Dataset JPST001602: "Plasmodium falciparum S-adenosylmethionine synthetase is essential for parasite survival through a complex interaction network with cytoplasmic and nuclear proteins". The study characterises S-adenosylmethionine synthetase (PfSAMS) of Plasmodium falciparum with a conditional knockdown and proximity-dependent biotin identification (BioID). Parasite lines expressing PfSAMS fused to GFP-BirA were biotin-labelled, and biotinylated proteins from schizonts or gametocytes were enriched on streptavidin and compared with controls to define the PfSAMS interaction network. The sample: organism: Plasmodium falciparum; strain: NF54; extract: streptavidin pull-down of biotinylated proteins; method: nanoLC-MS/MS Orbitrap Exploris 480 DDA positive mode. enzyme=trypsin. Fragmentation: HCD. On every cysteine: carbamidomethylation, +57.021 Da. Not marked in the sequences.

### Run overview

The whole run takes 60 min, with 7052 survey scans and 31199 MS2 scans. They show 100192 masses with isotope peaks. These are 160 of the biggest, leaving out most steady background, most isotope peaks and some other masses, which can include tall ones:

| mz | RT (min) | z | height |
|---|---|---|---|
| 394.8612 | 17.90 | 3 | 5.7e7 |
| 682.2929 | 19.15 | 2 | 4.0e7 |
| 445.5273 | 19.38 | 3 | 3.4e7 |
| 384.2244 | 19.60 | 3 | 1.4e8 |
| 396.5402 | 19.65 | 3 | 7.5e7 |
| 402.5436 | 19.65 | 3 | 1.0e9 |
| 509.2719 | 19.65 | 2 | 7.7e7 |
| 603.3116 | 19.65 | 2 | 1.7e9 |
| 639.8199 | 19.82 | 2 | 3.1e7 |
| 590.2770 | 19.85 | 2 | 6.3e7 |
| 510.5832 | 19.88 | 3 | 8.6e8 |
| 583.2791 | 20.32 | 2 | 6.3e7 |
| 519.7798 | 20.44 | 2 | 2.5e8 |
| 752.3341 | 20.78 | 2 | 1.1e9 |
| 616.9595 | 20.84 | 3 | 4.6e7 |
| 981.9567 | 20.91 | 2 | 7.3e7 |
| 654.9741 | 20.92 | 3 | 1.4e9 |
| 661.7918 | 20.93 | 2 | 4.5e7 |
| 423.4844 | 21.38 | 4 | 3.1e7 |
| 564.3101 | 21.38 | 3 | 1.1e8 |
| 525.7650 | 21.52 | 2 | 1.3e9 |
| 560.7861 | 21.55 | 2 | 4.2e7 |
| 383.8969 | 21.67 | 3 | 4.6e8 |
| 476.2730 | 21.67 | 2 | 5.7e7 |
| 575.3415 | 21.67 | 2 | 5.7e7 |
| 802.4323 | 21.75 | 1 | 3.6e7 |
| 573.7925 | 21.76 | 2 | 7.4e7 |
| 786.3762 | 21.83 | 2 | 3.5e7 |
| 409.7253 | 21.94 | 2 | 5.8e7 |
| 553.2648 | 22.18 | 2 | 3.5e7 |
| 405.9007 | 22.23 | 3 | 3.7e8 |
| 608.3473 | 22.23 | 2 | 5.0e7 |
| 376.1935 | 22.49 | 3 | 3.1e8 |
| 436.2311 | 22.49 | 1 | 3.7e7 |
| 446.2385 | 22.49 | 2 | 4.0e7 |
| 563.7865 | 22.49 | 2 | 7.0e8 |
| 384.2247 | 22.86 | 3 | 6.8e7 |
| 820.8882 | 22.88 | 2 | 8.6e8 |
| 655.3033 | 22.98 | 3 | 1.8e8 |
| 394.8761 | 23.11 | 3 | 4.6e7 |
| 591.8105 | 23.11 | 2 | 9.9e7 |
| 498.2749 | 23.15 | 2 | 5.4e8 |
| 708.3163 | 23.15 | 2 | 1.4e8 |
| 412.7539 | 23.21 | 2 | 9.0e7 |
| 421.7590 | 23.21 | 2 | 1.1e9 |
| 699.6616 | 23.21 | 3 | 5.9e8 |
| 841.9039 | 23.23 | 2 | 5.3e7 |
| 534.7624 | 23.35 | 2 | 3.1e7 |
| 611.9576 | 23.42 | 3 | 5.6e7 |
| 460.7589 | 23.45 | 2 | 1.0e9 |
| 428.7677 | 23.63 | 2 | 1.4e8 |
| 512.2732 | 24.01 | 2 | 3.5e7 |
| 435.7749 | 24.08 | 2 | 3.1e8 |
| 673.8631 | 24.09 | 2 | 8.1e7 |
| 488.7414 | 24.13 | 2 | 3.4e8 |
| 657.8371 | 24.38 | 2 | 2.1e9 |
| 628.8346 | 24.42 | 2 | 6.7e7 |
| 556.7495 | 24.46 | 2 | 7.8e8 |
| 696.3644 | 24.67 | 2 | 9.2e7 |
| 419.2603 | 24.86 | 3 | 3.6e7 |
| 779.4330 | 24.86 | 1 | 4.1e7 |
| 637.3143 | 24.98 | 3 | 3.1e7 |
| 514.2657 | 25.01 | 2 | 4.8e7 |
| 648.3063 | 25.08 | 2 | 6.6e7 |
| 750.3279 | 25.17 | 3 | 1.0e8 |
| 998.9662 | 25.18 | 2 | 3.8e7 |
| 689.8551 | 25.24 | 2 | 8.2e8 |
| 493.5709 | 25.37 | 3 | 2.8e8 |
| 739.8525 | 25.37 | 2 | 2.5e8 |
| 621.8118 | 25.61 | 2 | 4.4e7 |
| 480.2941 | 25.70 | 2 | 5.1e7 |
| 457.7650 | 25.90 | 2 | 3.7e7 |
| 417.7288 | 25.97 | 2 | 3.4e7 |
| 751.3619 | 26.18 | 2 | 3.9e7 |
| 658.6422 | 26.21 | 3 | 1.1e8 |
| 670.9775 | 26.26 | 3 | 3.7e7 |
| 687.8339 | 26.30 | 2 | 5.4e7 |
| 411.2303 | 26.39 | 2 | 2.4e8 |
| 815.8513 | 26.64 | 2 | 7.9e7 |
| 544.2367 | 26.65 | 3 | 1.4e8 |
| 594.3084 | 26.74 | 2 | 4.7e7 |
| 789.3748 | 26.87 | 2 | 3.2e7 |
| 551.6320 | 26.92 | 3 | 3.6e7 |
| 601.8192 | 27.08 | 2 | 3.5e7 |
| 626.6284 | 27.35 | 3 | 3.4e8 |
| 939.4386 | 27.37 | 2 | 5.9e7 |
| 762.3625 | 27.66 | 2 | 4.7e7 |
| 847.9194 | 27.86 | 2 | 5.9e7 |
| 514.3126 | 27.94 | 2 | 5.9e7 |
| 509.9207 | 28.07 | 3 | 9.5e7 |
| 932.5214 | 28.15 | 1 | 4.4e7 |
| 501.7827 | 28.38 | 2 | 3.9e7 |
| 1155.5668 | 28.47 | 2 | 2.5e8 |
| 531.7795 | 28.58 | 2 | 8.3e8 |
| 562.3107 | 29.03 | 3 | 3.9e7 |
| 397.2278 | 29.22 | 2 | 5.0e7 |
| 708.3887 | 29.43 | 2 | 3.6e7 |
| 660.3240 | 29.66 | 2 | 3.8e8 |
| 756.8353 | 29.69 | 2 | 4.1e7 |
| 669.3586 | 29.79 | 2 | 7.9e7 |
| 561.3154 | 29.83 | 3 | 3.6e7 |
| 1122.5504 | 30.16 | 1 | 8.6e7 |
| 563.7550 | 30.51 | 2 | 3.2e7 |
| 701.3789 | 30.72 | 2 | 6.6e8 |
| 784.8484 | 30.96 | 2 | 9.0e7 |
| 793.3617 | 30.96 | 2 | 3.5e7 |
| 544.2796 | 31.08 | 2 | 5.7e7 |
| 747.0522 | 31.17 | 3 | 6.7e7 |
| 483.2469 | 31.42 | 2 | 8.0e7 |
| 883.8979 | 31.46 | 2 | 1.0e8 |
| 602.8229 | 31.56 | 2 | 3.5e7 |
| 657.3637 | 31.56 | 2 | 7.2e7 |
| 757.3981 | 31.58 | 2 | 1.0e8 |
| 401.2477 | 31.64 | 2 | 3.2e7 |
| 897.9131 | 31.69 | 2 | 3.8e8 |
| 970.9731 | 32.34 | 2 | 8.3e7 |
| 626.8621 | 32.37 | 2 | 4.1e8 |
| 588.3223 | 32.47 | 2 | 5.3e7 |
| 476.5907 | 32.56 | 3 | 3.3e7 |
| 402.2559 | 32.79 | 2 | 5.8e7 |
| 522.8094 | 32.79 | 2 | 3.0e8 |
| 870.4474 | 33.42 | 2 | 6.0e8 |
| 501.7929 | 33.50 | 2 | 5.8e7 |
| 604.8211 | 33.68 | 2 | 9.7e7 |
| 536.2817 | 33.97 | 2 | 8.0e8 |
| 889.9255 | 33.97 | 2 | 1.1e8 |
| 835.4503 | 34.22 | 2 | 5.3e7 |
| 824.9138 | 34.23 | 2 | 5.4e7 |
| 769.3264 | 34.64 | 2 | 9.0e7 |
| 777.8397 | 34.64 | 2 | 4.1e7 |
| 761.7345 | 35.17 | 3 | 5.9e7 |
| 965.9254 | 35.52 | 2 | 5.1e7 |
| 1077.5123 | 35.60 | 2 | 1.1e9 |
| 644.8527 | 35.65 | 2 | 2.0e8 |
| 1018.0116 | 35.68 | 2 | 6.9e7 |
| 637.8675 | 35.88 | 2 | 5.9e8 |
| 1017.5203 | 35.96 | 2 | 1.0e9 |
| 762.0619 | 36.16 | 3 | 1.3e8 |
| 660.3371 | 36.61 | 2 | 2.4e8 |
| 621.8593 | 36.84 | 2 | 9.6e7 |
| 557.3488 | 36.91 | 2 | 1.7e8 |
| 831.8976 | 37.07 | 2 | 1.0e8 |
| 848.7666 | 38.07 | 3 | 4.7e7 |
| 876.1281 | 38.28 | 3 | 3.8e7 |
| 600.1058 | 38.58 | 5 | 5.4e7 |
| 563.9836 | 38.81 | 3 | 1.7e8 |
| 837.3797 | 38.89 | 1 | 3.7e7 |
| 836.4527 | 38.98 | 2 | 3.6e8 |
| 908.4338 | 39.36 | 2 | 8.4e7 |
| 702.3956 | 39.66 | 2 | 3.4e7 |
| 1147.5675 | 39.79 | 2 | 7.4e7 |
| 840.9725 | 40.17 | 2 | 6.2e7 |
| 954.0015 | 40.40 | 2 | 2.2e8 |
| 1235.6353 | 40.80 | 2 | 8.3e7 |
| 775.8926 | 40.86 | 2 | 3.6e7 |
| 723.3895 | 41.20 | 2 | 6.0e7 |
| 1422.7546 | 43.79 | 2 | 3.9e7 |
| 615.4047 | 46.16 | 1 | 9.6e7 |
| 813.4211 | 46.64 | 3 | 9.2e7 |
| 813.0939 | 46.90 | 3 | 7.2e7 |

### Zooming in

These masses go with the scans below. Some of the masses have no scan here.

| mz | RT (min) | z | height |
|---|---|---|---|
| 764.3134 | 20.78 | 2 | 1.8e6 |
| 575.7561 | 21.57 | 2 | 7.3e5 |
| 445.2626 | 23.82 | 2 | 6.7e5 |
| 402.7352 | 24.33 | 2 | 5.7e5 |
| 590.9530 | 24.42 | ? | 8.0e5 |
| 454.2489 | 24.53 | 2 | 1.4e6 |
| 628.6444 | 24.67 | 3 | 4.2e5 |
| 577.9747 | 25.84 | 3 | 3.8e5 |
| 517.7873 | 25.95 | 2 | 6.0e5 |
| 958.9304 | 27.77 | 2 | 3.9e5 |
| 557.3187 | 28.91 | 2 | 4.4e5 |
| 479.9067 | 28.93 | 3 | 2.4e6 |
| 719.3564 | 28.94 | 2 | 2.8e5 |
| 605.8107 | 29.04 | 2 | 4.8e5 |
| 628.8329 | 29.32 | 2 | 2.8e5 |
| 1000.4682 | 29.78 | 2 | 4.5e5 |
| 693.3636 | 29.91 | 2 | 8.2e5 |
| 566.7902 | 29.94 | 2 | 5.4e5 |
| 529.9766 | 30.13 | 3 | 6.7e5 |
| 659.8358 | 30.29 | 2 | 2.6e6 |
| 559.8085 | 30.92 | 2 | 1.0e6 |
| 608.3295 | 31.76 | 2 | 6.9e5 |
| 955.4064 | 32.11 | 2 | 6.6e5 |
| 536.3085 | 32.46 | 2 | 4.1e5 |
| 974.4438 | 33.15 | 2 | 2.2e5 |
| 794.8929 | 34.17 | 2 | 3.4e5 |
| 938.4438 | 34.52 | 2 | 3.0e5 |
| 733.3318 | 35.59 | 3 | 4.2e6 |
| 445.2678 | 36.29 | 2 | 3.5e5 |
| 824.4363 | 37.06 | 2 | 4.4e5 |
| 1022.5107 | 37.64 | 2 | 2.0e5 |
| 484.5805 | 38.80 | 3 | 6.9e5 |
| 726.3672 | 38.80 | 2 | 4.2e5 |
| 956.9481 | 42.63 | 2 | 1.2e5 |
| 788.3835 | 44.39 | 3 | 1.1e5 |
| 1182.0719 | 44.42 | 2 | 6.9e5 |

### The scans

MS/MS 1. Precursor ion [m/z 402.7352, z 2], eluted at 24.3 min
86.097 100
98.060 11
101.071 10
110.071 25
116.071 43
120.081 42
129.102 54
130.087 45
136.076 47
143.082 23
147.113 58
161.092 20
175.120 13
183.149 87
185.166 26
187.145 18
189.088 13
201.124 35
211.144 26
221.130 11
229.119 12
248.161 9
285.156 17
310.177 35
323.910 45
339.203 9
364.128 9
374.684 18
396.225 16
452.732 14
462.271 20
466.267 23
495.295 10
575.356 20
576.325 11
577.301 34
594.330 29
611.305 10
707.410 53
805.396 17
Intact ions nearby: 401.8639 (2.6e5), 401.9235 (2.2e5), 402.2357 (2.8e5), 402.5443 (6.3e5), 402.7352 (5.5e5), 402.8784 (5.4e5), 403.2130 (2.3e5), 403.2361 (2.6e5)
Peaks accounted for:
86.097 → imm L/I
101.071 → imm Q
129.102 → y1-H2O
130.087 → y1-NH3
136.076 → imm Y
147.113 → y1
183.149 → a2
211.144 → b2
285.156 → int(QGV)
310.177 → y2
339.203 → b3
396.225 → b4
466.267 → y4
495.295 → b5
577.301 → y5-NH3
594.330 → y5
707.410 → y6
ID: PLQGVYK
ID confidence: very strong

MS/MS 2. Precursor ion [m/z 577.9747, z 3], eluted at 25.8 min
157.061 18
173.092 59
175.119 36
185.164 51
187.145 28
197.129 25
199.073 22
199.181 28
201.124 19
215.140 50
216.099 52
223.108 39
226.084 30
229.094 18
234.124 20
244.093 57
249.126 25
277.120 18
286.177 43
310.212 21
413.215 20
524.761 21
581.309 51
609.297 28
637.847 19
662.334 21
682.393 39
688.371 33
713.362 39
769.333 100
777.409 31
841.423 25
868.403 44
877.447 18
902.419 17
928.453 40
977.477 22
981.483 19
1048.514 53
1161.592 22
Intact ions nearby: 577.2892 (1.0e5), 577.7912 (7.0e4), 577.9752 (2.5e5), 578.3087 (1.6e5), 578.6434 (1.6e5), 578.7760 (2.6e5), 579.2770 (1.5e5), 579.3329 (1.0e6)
Peaks accounted for:
216.099 → a2
226.084 → b2-H2O
244.093 → b2
413.215 → y3
524.761 → y9++
581.309 → y10++
637.847 → y11++
688.371 → y12++
777.409 → y6
977.477 → y8
1048.514 → y9
1161.592 → y10
ID: NELTLLAAEHNIHEK
ID confidence: very strong

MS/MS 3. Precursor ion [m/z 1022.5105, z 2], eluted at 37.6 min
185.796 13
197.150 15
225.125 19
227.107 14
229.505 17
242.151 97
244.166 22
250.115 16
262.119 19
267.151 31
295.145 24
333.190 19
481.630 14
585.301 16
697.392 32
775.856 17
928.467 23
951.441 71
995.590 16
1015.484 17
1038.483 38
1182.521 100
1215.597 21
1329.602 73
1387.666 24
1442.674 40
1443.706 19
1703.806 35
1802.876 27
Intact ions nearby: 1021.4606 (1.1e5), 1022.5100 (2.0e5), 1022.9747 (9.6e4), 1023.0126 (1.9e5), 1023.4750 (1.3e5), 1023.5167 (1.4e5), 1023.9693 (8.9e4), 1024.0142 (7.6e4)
Peaks accounted for:
225.125 → b2-NH3
242.151 → b2
262.119 → int(GGF)
585.301 → b6-NH3
697.392 → b7-H2O
951.441 → y8
1038.483 → y9
1182.521 → y11
1329.602 → y12
1442.674 → y13
1703.806 → y16
1802.876 → y17
ID: IQVGGFLFGSSPEDNSYVK
ID confidence: strong

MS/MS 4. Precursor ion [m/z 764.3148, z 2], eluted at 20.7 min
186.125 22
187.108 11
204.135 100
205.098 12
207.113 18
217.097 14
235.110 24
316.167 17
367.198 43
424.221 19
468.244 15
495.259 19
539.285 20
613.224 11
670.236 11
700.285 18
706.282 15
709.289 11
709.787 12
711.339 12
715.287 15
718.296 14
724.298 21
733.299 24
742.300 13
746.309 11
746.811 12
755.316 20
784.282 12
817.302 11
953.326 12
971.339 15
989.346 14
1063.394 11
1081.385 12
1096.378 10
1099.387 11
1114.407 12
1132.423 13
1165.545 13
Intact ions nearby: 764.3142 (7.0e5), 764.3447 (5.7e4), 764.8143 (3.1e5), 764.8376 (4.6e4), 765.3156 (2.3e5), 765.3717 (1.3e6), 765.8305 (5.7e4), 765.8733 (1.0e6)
Peaks accounted for:
186.125 → y2-H2O
187.108 → y2-NH3
204.135 → y2
207.113 → a2
217.097 → b2-H2O
235.110 → b2
316.167 → b3-H2O
367.198 → y3
468.244 → y4
539.285 → y5
613.224 → b6-H2O
670.236 → b7-H2O
711.339 → y7
755.316 → precursor-H2O++
817.302 → b8
971.339 → b10-H2O
989.346 → b10
ID: FSVSGEGEGDATYGK + an aluminium ion in place of three protons (+23.958 Da) (site open)
ID confidence: weak

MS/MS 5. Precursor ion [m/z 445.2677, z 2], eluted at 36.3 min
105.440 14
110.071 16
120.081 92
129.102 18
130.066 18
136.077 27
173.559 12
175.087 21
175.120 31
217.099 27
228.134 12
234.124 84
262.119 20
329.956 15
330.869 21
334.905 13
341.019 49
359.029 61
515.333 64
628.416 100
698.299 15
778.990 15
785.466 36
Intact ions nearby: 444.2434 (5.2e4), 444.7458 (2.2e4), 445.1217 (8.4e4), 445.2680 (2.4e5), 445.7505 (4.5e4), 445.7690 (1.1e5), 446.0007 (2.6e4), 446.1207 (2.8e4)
Peaks accounted for:
120.081 → imm F
175.120 → y1
228.134 → int(LN)
234.124 → a2
262.119 → b2
515.333 → y4
628.416 → y5
ID: NFLNLLR
ID confidence: strong

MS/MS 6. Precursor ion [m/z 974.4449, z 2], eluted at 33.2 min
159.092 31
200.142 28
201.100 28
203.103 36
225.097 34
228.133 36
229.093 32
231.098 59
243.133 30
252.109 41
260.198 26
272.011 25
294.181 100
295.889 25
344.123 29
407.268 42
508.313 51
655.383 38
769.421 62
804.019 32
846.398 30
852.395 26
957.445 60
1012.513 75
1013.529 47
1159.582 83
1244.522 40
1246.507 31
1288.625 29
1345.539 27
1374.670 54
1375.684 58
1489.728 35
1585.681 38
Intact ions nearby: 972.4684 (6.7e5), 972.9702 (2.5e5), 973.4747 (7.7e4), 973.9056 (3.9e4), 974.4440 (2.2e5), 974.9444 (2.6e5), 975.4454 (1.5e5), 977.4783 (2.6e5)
Peaks accounted for:
201.100 → int(NN-CO)
203.103 → a2
229.093 → int(NN)
231.098 → b2
294.181 → y2
344.123 → int(NND)
407.268 → y3
508.313 → y4
655.383 → y5
769.421 → y6
1012.513 → y8
1159.582 → y9
1374.670 → y11
1375.684 → y11 13C
ID: TENNDSQFNENFTIFK
ID confidence: very strong

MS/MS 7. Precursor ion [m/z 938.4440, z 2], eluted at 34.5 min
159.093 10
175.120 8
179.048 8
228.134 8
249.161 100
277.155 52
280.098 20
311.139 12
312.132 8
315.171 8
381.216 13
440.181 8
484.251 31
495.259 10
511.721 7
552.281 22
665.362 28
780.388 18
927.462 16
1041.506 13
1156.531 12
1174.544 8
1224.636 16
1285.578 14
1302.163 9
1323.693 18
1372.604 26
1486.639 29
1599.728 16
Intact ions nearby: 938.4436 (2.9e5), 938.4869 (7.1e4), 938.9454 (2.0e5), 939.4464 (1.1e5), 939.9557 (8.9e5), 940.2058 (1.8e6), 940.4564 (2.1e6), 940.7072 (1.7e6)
Peaks accounted for:
228.134 → int(LN)
249.161 → a2
277.155 → b2
381.216 → y3
495.259 → y4
552.281 → y5
665.362 → y6
780.388 → y7
927.462 → y8
1041.506 → y9
1156.531 → y10
1285.578 → y11
1372.604 → y12
1486.639 → y13
1599.728 → y14
ID: YILNSEDNFDLGNFSK
ID confidence: very strong

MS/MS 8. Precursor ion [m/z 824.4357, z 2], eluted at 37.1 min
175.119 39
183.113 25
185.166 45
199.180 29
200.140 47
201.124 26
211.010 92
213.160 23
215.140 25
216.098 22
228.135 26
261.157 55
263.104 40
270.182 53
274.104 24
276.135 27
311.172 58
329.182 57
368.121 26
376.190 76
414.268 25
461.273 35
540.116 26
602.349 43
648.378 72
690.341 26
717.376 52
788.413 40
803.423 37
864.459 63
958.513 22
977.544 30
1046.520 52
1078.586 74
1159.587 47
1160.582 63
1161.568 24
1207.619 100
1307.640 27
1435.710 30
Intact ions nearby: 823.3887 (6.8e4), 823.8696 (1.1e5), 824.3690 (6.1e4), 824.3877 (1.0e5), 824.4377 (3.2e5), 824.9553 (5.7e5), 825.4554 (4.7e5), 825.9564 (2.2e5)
Peaks accounted for:
263.104 → b2
376.190 → b3
461.273 → y4
602.349 → b5
690.341 → y6
803.423 → y7
958.513 → b8
1046.520 → y9
1159.587 → y10
1160.582 → y10 13C
ID: FDILINELNDSNIK
ID confidence: very strong

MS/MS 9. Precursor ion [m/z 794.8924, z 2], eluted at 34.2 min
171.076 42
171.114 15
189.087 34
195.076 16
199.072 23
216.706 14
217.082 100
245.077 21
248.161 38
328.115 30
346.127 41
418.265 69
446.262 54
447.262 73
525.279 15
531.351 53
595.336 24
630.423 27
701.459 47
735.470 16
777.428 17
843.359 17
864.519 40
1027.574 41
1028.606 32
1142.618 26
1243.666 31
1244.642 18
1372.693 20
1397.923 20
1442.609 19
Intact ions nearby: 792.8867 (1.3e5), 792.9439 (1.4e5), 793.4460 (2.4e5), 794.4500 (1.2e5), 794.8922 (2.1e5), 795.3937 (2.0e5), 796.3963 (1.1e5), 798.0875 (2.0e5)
Peaks accounted for:
171.114 → int(AV)
189.087 → a2
199.072 → b2-H2O
217.082 → b2
245.077 → int(DE)
248.161 → y2
328.115 → b3-H2O
346.127 → b3
418.265 → y4
447.262 → int(YAVL)
531.351 → y5
630.423 → y6
701.459 → y7
864.519 → y8
1027.574 → y9
1142.618 → y10
1243.666 → y11
1372.693 → y12
ID: TDETDYYAVLGLTK
ID confidence: very strong

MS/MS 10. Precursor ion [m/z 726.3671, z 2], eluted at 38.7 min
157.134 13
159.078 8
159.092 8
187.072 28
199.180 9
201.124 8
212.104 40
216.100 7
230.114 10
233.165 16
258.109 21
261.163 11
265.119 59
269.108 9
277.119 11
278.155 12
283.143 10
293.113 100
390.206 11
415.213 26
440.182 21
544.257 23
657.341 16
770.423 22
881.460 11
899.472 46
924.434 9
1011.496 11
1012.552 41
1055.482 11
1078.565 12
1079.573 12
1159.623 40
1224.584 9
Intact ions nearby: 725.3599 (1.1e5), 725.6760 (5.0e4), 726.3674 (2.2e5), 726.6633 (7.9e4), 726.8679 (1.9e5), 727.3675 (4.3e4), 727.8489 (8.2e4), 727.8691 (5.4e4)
Peaks accounted for:
265.119 → a2
269.108 → int(HM)
277.119 → int(EF)
278.155 → y2
293.113 → b2
390.206 → int(EFI)
415.213 → y3
440.182 → b3
544.257 → y4
657.341 → y5
770.423 → y6
881.460 → y7-H2O
899.472 → y7
1012.552 → y8
1159.623 → y9
ID: YEFIELIEHMK
ID confidence: very strong

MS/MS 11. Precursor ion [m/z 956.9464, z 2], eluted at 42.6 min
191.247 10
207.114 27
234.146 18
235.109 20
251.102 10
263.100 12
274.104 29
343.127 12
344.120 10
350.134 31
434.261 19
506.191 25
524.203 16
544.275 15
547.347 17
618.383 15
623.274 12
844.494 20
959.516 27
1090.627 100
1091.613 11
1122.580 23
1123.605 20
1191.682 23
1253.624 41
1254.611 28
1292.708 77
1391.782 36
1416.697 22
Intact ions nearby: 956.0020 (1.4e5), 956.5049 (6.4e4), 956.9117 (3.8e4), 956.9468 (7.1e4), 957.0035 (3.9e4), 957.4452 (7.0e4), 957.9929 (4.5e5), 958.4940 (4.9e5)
Peaks accounted for:
207.114 → a2
235.109 → b2
350.134 → b3
844.494 → y7
959.516 → y8
1122.580 → y9
1253.624 → y10
1416.697 → y11
ID: SFDFYMYDSVIQEIR
ID confidence: very strong

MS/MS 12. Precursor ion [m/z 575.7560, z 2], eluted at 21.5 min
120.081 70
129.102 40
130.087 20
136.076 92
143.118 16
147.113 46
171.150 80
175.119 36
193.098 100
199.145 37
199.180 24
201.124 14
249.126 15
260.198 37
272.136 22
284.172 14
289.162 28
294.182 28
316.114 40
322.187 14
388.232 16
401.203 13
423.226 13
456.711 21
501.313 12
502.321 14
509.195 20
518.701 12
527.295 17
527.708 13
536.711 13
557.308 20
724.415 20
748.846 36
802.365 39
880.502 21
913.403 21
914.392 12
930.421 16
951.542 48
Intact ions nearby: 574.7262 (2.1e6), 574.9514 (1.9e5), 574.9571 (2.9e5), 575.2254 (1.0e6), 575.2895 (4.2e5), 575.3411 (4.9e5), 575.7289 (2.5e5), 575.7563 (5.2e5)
Peaks accounted for:
120.081 → imm F
129.102 → y1-H2O
130.087 → y1-NH3
136.076 → imm Y
147.113 → y1
193.098 → a2
294.182 → y2
423.226 → y3
456.711 → y7-H2O++
802.365 → y6
913.403 → y7-NH3
930.421 → y7
ID: GYQSYEEFK
ID confidence: very strong

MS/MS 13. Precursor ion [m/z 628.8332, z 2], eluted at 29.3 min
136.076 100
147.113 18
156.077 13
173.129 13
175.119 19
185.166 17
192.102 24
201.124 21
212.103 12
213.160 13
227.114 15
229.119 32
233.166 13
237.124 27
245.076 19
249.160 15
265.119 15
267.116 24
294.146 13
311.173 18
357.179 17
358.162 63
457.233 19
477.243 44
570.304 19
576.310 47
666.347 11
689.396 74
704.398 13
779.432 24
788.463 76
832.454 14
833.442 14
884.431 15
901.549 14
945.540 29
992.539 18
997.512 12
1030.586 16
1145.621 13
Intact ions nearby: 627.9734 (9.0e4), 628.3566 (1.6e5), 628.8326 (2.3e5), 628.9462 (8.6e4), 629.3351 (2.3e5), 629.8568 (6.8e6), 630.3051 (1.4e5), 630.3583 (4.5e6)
Peaks accounted for:
136.076 → imm Y
147.113 → y1
237.124 → a2
265.119 → b2
357.179 → int(INE)
666.347 → y5
779.432 → y6
992.539 → y8
ID: YTNVINEIYK
ID confidence: strong

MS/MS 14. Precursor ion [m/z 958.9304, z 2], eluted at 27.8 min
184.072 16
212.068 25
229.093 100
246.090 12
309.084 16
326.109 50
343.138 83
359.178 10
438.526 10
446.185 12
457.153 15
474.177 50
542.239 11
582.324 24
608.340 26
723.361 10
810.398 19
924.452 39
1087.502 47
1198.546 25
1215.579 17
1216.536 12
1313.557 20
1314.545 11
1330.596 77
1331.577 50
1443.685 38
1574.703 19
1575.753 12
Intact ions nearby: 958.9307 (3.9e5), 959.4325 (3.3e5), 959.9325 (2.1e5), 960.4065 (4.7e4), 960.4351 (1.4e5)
Peaks accounted for:
212.068 → b2-NH3
229.093 → b2
246.090 → int(NM)
326.109 → b3-NH3
343.138 → b3
359.178 → int(NMI)
446.185 → a4
457.153 → b4-NH3
474.177 → b4
608.340 → y5
723.361 → y6
810.398 → y7
924.452 → y8
1087.502 → y9
1198.546 → y10-NH3
1215.579 → y10
1313.557 → y11-NH3
1330.596 → y11
1443.685 → y12
1574.703 → y13
ID: NNNMIDQYNSDSNFIK
ID confidence: very strong

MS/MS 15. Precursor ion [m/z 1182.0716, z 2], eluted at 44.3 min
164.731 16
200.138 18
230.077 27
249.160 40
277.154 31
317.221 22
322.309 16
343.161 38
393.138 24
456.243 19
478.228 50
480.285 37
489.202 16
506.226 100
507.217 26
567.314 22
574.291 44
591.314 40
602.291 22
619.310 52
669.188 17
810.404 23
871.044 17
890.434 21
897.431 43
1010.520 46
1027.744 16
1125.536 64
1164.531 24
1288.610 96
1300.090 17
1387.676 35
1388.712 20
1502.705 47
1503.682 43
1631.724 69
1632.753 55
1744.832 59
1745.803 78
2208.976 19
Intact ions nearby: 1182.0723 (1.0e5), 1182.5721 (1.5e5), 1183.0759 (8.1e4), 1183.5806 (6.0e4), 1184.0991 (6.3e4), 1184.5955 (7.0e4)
Peaks accounted for:
230.077 → int(DN)
249.160 → a2
277.154 → b2
317.221 → y3
343.161 → int(DNI)
393.138 → int(YDN)
456.243 → int(DNIL)
478.228 → a4
480.285 → y4
489.202 → b4-NH3
506.226 → b4
567.314 → y5
591.314 → a5
602.291 → b5-NH3
619.310 → b5
810.404 → y7
897.431 → y8
1010.520 → y9
1125.536 → y10
1288.610 → y11
1387.676 → y12
1502.705 → y13
1631.724 → y14
1744.832 → y15
ID: IYDNILEDVYDLSNESYGIK
ID confidence: very strong

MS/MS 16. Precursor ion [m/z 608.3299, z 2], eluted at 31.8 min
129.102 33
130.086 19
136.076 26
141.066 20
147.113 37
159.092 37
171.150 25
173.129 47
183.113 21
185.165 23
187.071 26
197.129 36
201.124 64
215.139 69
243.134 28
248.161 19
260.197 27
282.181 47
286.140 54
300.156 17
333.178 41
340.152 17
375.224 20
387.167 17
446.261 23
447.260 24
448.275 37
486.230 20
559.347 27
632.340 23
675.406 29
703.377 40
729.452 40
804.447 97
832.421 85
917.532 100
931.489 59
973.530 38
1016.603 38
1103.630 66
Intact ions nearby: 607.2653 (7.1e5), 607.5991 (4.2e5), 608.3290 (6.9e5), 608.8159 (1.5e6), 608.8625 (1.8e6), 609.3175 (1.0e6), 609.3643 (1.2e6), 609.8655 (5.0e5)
Peaks accounted for:
129.102 → y1-H2O
130.086 → y1-NH3
147.113 → y1
215.139 → a2
243.134 → b2
260.197 → y2
300.156 → int(EGL)
340.152 → b3-H2O
375.224 → y3
559.347 → y5
729.452 → y7
973.530 → y9
ID: ELDEGLALDIK
ID confidence: very strong
Probably co-isolated: ADVVEAWIADK, charge 2, m/z 608.82; its peaks: b2 187.071, b3 286.140, y3 333.178, y4 446.261, y5 632.340, y6 703.377, y7 832.421, y8 931.489

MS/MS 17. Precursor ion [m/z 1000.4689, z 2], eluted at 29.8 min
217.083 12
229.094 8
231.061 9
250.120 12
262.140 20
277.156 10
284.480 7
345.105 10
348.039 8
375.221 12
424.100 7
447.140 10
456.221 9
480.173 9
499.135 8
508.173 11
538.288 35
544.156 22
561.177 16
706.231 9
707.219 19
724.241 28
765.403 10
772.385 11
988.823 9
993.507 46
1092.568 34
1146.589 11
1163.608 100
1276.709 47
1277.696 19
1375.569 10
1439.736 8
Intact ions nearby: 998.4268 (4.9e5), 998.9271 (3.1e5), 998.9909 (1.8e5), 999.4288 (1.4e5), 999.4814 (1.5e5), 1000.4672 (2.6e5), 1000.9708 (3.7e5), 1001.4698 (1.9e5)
Peaks accounted for:
217.083 → b2
229.094 → int(NN)
231.061 → int(DD)
262.140 → y2
277.156 → int(YI)
345.105 → int(DDN)
375.221 → y3
447.140 → b4
456.221 → int(NNNL)
538.288 → y4
544.156 → b5-NH3
561.177 → b5
706.231 → b6-H2O
707.219 → b6-NH3
724.241 → b6
765.403 → y6
993.507 → y8
1092.568 → y9
1146.589 → y10-NH3
1163.608 → y10
1276.709 → y11
1439.736 → y12
ID: TDDDNYIAVNNNLYLDK
ID confidence: very strong

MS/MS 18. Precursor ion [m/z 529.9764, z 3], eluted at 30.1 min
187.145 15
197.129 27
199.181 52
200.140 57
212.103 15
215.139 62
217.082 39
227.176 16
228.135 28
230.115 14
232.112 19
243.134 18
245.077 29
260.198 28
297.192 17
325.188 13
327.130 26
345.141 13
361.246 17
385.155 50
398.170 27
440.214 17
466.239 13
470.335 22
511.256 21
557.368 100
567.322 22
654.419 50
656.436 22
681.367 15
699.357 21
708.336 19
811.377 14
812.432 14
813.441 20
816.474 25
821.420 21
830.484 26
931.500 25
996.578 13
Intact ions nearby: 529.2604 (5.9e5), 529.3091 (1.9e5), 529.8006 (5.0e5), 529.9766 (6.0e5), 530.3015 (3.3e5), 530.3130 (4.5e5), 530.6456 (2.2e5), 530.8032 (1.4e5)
Peaks accounted for:
187.145 → y3++
199.181 → a2
227.176 → b2
260.198 → y2
325.188 → int(NIP)
440.214 → int(DNIP)
470.335 → y4
557.368 → y5
567.322 → y10++
654.419 → y6
821.420 → b7
996.578 → y9
ID: IIEVHDNIPSPIIK
ID confidence: very strong

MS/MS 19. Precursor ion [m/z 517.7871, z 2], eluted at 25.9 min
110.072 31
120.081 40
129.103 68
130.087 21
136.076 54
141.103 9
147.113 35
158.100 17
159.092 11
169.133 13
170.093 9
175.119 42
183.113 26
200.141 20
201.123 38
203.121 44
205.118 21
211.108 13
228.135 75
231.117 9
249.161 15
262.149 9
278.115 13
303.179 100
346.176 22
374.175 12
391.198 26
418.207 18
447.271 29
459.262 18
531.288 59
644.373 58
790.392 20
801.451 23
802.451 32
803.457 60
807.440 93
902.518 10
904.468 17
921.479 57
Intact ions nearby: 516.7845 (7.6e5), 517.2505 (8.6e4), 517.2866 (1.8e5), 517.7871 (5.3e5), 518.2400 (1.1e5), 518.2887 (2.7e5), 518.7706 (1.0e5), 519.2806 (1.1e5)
Peaks accounted for:
136.076 → imm Y
175.119 → y1
200.141 → a2
211.108 → b2-NH3
228.135 → b2
278.115 → int(NY)
303.179 → y2
374.175 → b3-NH3
391.198 → b3
418.207 → y3
531.288 → y4
644.373 → y5
807.440 → y6
921.479 → y7
ID: INYLLDQR
ID confidence: very strong

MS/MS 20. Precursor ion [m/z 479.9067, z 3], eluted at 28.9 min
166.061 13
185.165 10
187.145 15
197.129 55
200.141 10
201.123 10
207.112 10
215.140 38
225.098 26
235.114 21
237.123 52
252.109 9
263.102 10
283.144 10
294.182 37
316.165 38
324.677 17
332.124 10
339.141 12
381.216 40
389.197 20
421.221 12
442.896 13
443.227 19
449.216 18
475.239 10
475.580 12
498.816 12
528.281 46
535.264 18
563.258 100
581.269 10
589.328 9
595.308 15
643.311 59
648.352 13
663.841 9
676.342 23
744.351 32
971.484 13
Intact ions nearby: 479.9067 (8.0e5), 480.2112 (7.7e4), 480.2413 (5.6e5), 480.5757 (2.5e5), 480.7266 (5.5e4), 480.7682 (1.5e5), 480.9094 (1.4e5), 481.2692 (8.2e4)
Peaks accounted for:
201.123 → int(LS)
215.140 → a2
225.098 → int(SH)
252.109 → int(HN)
263.102 → int(DF)
294.182 → y2
339.141 → int(SHN)
381.216 → y3
389.197 → b7-H2O++
449.216 → b4-H2O
528.281 → y4
563.258 → b5-H2O
581.269 → b5
643.311 → y5
676.342 → b6-H2O
744.351 → y6
971.484 → y8
ID: ELSHNITDFSFK
ID confidence: very strong

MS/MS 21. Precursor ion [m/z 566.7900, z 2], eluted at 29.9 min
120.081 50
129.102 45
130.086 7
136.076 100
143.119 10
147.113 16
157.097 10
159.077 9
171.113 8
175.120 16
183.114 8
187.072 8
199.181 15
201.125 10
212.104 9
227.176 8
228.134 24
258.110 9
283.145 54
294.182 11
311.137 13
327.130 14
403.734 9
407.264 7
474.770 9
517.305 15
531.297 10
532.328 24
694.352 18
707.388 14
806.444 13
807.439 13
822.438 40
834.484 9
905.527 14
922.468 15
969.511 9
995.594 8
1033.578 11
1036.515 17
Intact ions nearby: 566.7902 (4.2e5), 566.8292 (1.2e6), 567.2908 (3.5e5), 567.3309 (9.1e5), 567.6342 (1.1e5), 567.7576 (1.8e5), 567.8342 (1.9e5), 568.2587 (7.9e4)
Peaks accounted for:
120.081 → imm F
129.102 → y1-H2O
130.086 → y1-NH3
136.076 → imm Y
147.113 → y1
283.145 → a2
294.182 → y2
311.137 → b2
407.264 → y3
822.438 → y7
969.511 → y8
ID: YFAQTDIFK
ID confidence: very strong

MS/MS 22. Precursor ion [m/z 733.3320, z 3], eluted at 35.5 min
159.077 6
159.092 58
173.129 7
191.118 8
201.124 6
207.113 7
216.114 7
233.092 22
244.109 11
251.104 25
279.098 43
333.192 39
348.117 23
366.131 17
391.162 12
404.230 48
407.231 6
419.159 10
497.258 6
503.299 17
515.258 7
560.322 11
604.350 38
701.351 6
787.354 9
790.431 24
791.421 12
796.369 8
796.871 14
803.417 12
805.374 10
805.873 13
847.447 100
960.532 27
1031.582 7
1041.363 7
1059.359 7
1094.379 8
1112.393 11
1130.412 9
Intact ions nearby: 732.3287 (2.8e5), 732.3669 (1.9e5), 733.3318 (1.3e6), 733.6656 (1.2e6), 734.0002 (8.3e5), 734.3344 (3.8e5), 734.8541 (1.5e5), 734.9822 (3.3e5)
Peaks accounted for: nothing assigned
ID: no reliable match

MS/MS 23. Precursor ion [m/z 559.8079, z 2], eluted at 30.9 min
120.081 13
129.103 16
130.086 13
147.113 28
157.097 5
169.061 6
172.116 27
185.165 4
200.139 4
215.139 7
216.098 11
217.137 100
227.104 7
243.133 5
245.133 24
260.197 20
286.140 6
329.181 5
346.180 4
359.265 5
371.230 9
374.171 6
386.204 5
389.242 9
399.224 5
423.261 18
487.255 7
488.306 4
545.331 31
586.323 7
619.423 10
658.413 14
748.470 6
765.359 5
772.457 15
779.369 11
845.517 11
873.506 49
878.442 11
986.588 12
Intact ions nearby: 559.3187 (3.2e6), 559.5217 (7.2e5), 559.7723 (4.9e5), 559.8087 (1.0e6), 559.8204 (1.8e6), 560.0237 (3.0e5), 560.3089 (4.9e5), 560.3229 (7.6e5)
Peaks accounted for:
120.081 → imm F
129.103 → y1-H2O
130.086 → y1-NH3
147.113 → y1
169.061 → b2-H2O
260.197 → y2
359.265 → y3
374.171 → int(PEF)
423.261 → y7++
487.255 → int(PEFI)
586.323 → int(PEFIV)
619.423 → y5
748.470 → y6
845.517 → y7
ID: EGSPEFIVIK
ID confidence: strong
Probably co-isolated: MLTNIGVELK, charge 2, m/z 559.32; its peaks: b2 245.133, b3 346.180, y3 389.242, y4 488.306, y5 545.331, y6 658.413, y7 772.457, y8 873.506, y9 986.588

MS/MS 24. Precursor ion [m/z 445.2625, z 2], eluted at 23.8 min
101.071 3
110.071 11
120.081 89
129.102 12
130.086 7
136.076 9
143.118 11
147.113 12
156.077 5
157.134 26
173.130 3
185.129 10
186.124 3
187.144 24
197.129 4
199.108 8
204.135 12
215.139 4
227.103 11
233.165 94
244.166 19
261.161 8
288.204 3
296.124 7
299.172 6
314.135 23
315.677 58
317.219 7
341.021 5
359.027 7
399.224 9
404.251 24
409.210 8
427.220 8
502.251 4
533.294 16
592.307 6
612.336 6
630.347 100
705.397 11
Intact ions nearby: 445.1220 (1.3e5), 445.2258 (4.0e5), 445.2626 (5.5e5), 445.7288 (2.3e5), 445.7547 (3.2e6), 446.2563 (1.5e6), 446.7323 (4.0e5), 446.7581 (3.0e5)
Peaks accounted for:
129.102 → y1-H2O
130.086 → y1-NH3
136.076 → imm Y
147.113 → y1
157.134 → a2
185.129 → b2
244.166 → y2
592.307 → y5
705.397 → y6
ID: ALLNAYPK
ID confidence: strong

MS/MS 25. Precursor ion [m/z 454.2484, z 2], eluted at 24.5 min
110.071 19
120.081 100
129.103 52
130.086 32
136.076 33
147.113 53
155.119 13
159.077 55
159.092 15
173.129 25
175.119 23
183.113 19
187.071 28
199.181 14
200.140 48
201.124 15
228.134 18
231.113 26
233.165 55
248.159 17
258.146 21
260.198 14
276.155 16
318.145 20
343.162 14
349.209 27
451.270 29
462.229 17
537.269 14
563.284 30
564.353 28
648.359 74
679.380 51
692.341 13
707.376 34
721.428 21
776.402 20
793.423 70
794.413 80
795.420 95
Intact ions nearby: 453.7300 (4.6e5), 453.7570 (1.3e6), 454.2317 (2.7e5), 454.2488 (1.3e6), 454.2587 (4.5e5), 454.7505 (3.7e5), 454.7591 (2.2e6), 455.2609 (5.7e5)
Peaks accounted for:
120.081 → imm F
129.103 → y1-H2O
130.086 → y1-NH3
147.113 → y1
173.129 → a2
183.113 → b2-H2O
201.124 → b2
258.146 → b3
276.155 → y2
537.269 → y4
707.376 → y6
776.402 → y7-H2O
794.413 → y7
ID: LSGINFEK
ID confidence: very strong
Probably co-isolated: INDILYR, charge 2, m/z 453.76; its peaks: y1 175.119, b2 228.134, b3 343.162, y3 451.270, y4 564.353, y5 679.380, y6 793.423

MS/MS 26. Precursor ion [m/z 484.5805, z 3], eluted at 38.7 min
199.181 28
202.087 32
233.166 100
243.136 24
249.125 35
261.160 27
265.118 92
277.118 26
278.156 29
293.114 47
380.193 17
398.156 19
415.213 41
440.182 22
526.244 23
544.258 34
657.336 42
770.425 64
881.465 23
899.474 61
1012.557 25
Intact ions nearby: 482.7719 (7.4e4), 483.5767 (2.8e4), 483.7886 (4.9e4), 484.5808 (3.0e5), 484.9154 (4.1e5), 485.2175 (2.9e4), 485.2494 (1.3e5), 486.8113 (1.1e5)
Same neutral mass as scan 10, in a different charge state and at about the same time. The peaks in common include scan 10's b3, y2, y3, y4, y5, y6, y7 and y8.
Peaks accounted for:
233.166 → int(FI-CO)
243.136 → int(IE)
249.125 → int(EF-CO)
261.160 → int(FI)
265.118 → a2
277.118 → int(EF)
278.156 → y2
293.114 → b2
380.193 → int(IEH)
415.213 → y3
440.182 → b3
526.244 → y4-H2O
544.258 → y4
657.336 → y5
770.425 → y6
881.465 → y7-H2O
899.474 → y7
1012.557 → y8
ID: YEFIELIEHMK
ID confidence: very strong

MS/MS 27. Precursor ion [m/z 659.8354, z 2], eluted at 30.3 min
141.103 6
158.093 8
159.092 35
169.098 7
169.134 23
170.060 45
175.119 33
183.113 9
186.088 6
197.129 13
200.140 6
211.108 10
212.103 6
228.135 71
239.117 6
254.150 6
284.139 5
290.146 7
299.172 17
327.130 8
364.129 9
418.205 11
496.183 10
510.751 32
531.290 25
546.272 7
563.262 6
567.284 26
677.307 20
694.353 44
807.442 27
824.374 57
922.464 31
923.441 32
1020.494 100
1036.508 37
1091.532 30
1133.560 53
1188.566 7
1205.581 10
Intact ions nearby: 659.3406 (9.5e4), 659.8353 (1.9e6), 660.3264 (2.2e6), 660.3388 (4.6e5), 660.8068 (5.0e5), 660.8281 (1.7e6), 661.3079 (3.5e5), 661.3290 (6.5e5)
Peaks accounted for:
141.103 → int(AP-CO)
158.093 → y1-NH3
169.098 → int(AP)
169.134 → int(PV-CO)
175.119 → y1
186.088 → int(NA)
197.129 → int(PV)
200.140 → a2
211.108 → b2-NH3
228.135 → b2
290.146 → y2
299.172 → b3
510.751 → y8++
546.272 → y9++
563.262 → y4
677.307 → y5
824.374 → y6
923.441 → y7
1020.494 → y8
1091.532 → y9
1205.581 → y10
ID: INAPVFNCLDR
ID confidence: very strong
Probably co-isolated: WPNDLYLQDR, charge 2, m/z 660.32; its peaks: b2 284.139, y3 418.205, y4 531.290, y5 694.353, y6 807.442, y7 922.464, y8 1036.508, y9 1133.560

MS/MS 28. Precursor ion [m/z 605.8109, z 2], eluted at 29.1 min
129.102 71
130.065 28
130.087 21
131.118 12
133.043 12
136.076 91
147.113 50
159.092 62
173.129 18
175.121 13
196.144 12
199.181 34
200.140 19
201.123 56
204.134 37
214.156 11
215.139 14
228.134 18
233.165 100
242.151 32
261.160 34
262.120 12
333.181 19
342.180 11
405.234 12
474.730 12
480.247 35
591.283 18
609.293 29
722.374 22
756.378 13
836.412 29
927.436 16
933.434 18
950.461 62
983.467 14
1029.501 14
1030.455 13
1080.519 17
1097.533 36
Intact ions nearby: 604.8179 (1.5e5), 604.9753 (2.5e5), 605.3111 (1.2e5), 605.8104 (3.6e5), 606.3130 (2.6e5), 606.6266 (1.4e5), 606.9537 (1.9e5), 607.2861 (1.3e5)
Peaks accounted for:
129.102 → y1-H2O
130.087 → y1-NH3
147.113 → y1
200.140 → int(NL-CO)
204.134 → y2
228.134 → int(NL)
233.165 → a2
261.160 → b2
262.120 → int(FN)
333.181 → y3
342.180 → int(NNL)
480.247 → y4
591.283 → y5-H2O
609.293 → y5
722.374 → y6
836.412 → y7
933.434 → y8-NH3
950.461 → y8
1080.519 → y9-NH3
1097.533 → y9
ID: IFNNLEFEGK
ID confidence: very strong

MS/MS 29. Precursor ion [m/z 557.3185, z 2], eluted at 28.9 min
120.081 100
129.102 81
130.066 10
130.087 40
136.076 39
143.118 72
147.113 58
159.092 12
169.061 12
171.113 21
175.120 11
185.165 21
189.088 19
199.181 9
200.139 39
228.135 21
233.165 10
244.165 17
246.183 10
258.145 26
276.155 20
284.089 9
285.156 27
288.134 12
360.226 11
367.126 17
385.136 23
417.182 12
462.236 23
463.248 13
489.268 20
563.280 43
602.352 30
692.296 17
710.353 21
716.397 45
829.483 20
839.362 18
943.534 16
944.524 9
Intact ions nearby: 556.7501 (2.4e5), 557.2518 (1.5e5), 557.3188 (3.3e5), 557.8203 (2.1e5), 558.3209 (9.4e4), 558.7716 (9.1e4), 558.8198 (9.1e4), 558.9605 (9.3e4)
Peaks accounted for:
129.102 → y1-H2O
130.087 → y1-NH3
143.118 → a2
147.113 → y1
171.113 → b2
246.183 → y2
285.156 → b3
360.226 → y3
489.268 → y4
602.352 → y5
716.397 → y6
829.483 → y7
943.534 → y8
ID: GLNLNIENVK
ID confidence: very strong

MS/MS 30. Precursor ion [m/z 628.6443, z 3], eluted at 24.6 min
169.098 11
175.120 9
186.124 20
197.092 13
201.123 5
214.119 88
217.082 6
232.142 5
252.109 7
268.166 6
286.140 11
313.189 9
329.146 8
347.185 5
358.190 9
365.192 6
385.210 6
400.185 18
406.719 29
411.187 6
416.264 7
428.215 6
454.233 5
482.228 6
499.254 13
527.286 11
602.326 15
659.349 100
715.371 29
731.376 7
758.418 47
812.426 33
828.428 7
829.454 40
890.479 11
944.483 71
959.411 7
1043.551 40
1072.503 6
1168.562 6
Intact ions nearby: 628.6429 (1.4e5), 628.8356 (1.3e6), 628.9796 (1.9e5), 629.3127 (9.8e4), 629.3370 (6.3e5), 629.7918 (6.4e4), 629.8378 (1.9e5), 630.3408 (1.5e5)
Peaks accounted for:
175.120 → y1
217.082 → a2
358.190 → y6++
406.719 → y7++
715.371 → y6
812.426 → y7
959.411 → b8
1072.503 → b9
ID: DEPNKDPYLPPVTENR
ID confidence: strong

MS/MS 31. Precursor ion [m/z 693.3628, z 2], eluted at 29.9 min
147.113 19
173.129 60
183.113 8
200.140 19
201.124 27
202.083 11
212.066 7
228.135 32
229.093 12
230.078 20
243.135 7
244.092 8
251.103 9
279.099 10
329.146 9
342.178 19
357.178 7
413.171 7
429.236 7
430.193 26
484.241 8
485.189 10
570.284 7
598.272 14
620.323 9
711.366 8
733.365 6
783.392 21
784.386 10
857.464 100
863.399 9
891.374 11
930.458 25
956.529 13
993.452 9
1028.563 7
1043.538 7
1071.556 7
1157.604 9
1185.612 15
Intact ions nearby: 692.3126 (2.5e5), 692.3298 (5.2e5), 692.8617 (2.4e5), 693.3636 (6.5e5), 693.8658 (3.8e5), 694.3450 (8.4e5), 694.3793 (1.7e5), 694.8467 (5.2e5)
Peaks accounted for:
147.113 → y1
173.129 → a2
183.113 → b2-H2O
200.140 → int(LN-CO)
201.124 → b2
202.083 → int(ND-CO)
228.135 → int(LN)
230.078 → int(ND)
243.135 → int(EL)
329.146 → int(NDV)
413.171 → b4-NH3
429.236 → y7++
430.193 → b4
485.189 → int(PEEE)
598.272 → int(PEEEL)
857.464 → y7
956.529 → y8
1071.556 → y9
ID: SLNDVPEEELLK
ID confidence: strong

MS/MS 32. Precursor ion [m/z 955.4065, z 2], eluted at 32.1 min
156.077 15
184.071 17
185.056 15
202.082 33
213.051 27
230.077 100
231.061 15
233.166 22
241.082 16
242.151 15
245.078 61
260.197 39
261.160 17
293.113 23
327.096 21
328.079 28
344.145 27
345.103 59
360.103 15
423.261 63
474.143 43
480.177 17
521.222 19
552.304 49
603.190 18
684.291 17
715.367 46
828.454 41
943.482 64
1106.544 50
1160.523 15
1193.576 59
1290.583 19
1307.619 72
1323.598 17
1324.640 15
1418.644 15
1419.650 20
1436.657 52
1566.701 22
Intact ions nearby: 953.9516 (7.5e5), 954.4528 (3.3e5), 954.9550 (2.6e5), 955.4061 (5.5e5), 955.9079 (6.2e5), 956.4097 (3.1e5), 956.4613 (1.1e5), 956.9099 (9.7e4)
Peaks accounted for:
202.082 → a2
213.051 → b2-NH3
230.077 → b2
231.061 → int(DD)
245.078 → int(DE)
260.197 → y2
293.113 → int(YE)
327.096 → b3-H2O
328.079 → b3-NH3
345.103 → b3
360.103 → int(DDE)
423.261 → y3
474.143 → b4
480.177 → int(NSYD)
521.222 → int(DLYE)
552.304 → y4
603.190 → b5
715.367 → y5
828.454 → y6
943.482 → y7
1106.544 → y8
1193.576 → y9
1290.583 → y10-NH3
1307.619 → y10
1418.644 → y11-H2O
1419.650 → y11-H2O 13C
1436.657 → y11
ID: NDDEENSYDLYEYIK
ID confidence: very strong

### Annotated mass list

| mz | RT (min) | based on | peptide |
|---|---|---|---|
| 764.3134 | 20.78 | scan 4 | FSVSGEGEGDATYGK with an aluminium ion in place of three protons (+23.958 Da) (unlocalised) (only a guess) |
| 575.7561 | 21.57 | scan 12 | GYQSYEEFK |
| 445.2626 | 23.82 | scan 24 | ALLNAYPK |
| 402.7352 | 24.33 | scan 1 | PLQGVYK |
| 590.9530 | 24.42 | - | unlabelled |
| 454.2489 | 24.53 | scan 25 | LSGINFEK |
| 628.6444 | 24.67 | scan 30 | DEPNKDPYLPPVTENR |
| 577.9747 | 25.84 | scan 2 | NELTLLAAEHNIHEK |
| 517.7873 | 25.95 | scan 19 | INYLLDQR |
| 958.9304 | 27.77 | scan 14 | NNNMIDQYNSDSNFIK |
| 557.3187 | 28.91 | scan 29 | GLNLNIENVK |
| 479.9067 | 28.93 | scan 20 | ELSHNITDFSFK |
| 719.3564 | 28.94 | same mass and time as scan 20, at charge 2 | ELSHNITDFSFK |
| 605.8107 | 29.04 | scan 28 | IFNNLEFEGK |
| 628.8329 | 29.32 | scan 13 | YTNVINEIYK |
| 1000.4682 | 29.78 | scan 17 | TDDDNYIAVNNNLYLDK |
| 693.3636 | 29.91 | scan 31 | SLNDVPEEELLK |
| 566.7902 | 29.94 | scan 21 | YFAQTDIFK |
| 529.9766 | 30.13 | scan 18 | IIEVHDNIPSPIIK |
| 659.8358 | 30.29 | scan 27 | INAPVFNCLDR |
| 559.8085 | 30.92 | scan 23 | EGSPEFIVIK |
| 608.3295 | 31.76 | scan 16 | ELDEGLALDIK |
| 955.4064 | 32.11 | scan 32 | NDDEENSYDLYEYIK |
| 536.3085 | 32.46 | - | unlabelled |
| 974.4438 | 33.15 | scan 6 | TENNDSQFNENFTIFK |
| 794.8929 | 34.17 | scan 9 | TDETDYYAVLGLTK |
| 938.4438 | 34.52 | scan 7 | YILNSEDNFDLGNFSK |
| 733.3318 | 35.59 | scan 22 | unlabelled |
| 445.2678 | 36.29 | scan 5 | NFLNLLR |
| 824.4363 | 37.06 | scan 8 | FDILINELNDSNIK |
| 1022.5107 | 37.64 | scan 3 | IQVGGFLFGSSPEDNSYVK |
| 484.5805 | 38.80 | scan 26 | YEFIELIEHMK |
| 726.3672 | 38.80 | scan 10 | YEFIELIEHMK |
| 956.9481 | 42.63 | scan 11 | SFDFYMYDSVIQEIR |
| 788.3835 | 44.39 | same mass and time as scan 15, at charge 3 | IYDNILEDVYDLSNESYGIK |
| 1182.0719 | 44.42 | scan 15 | IYDNILEDVYDLSNESYGIK |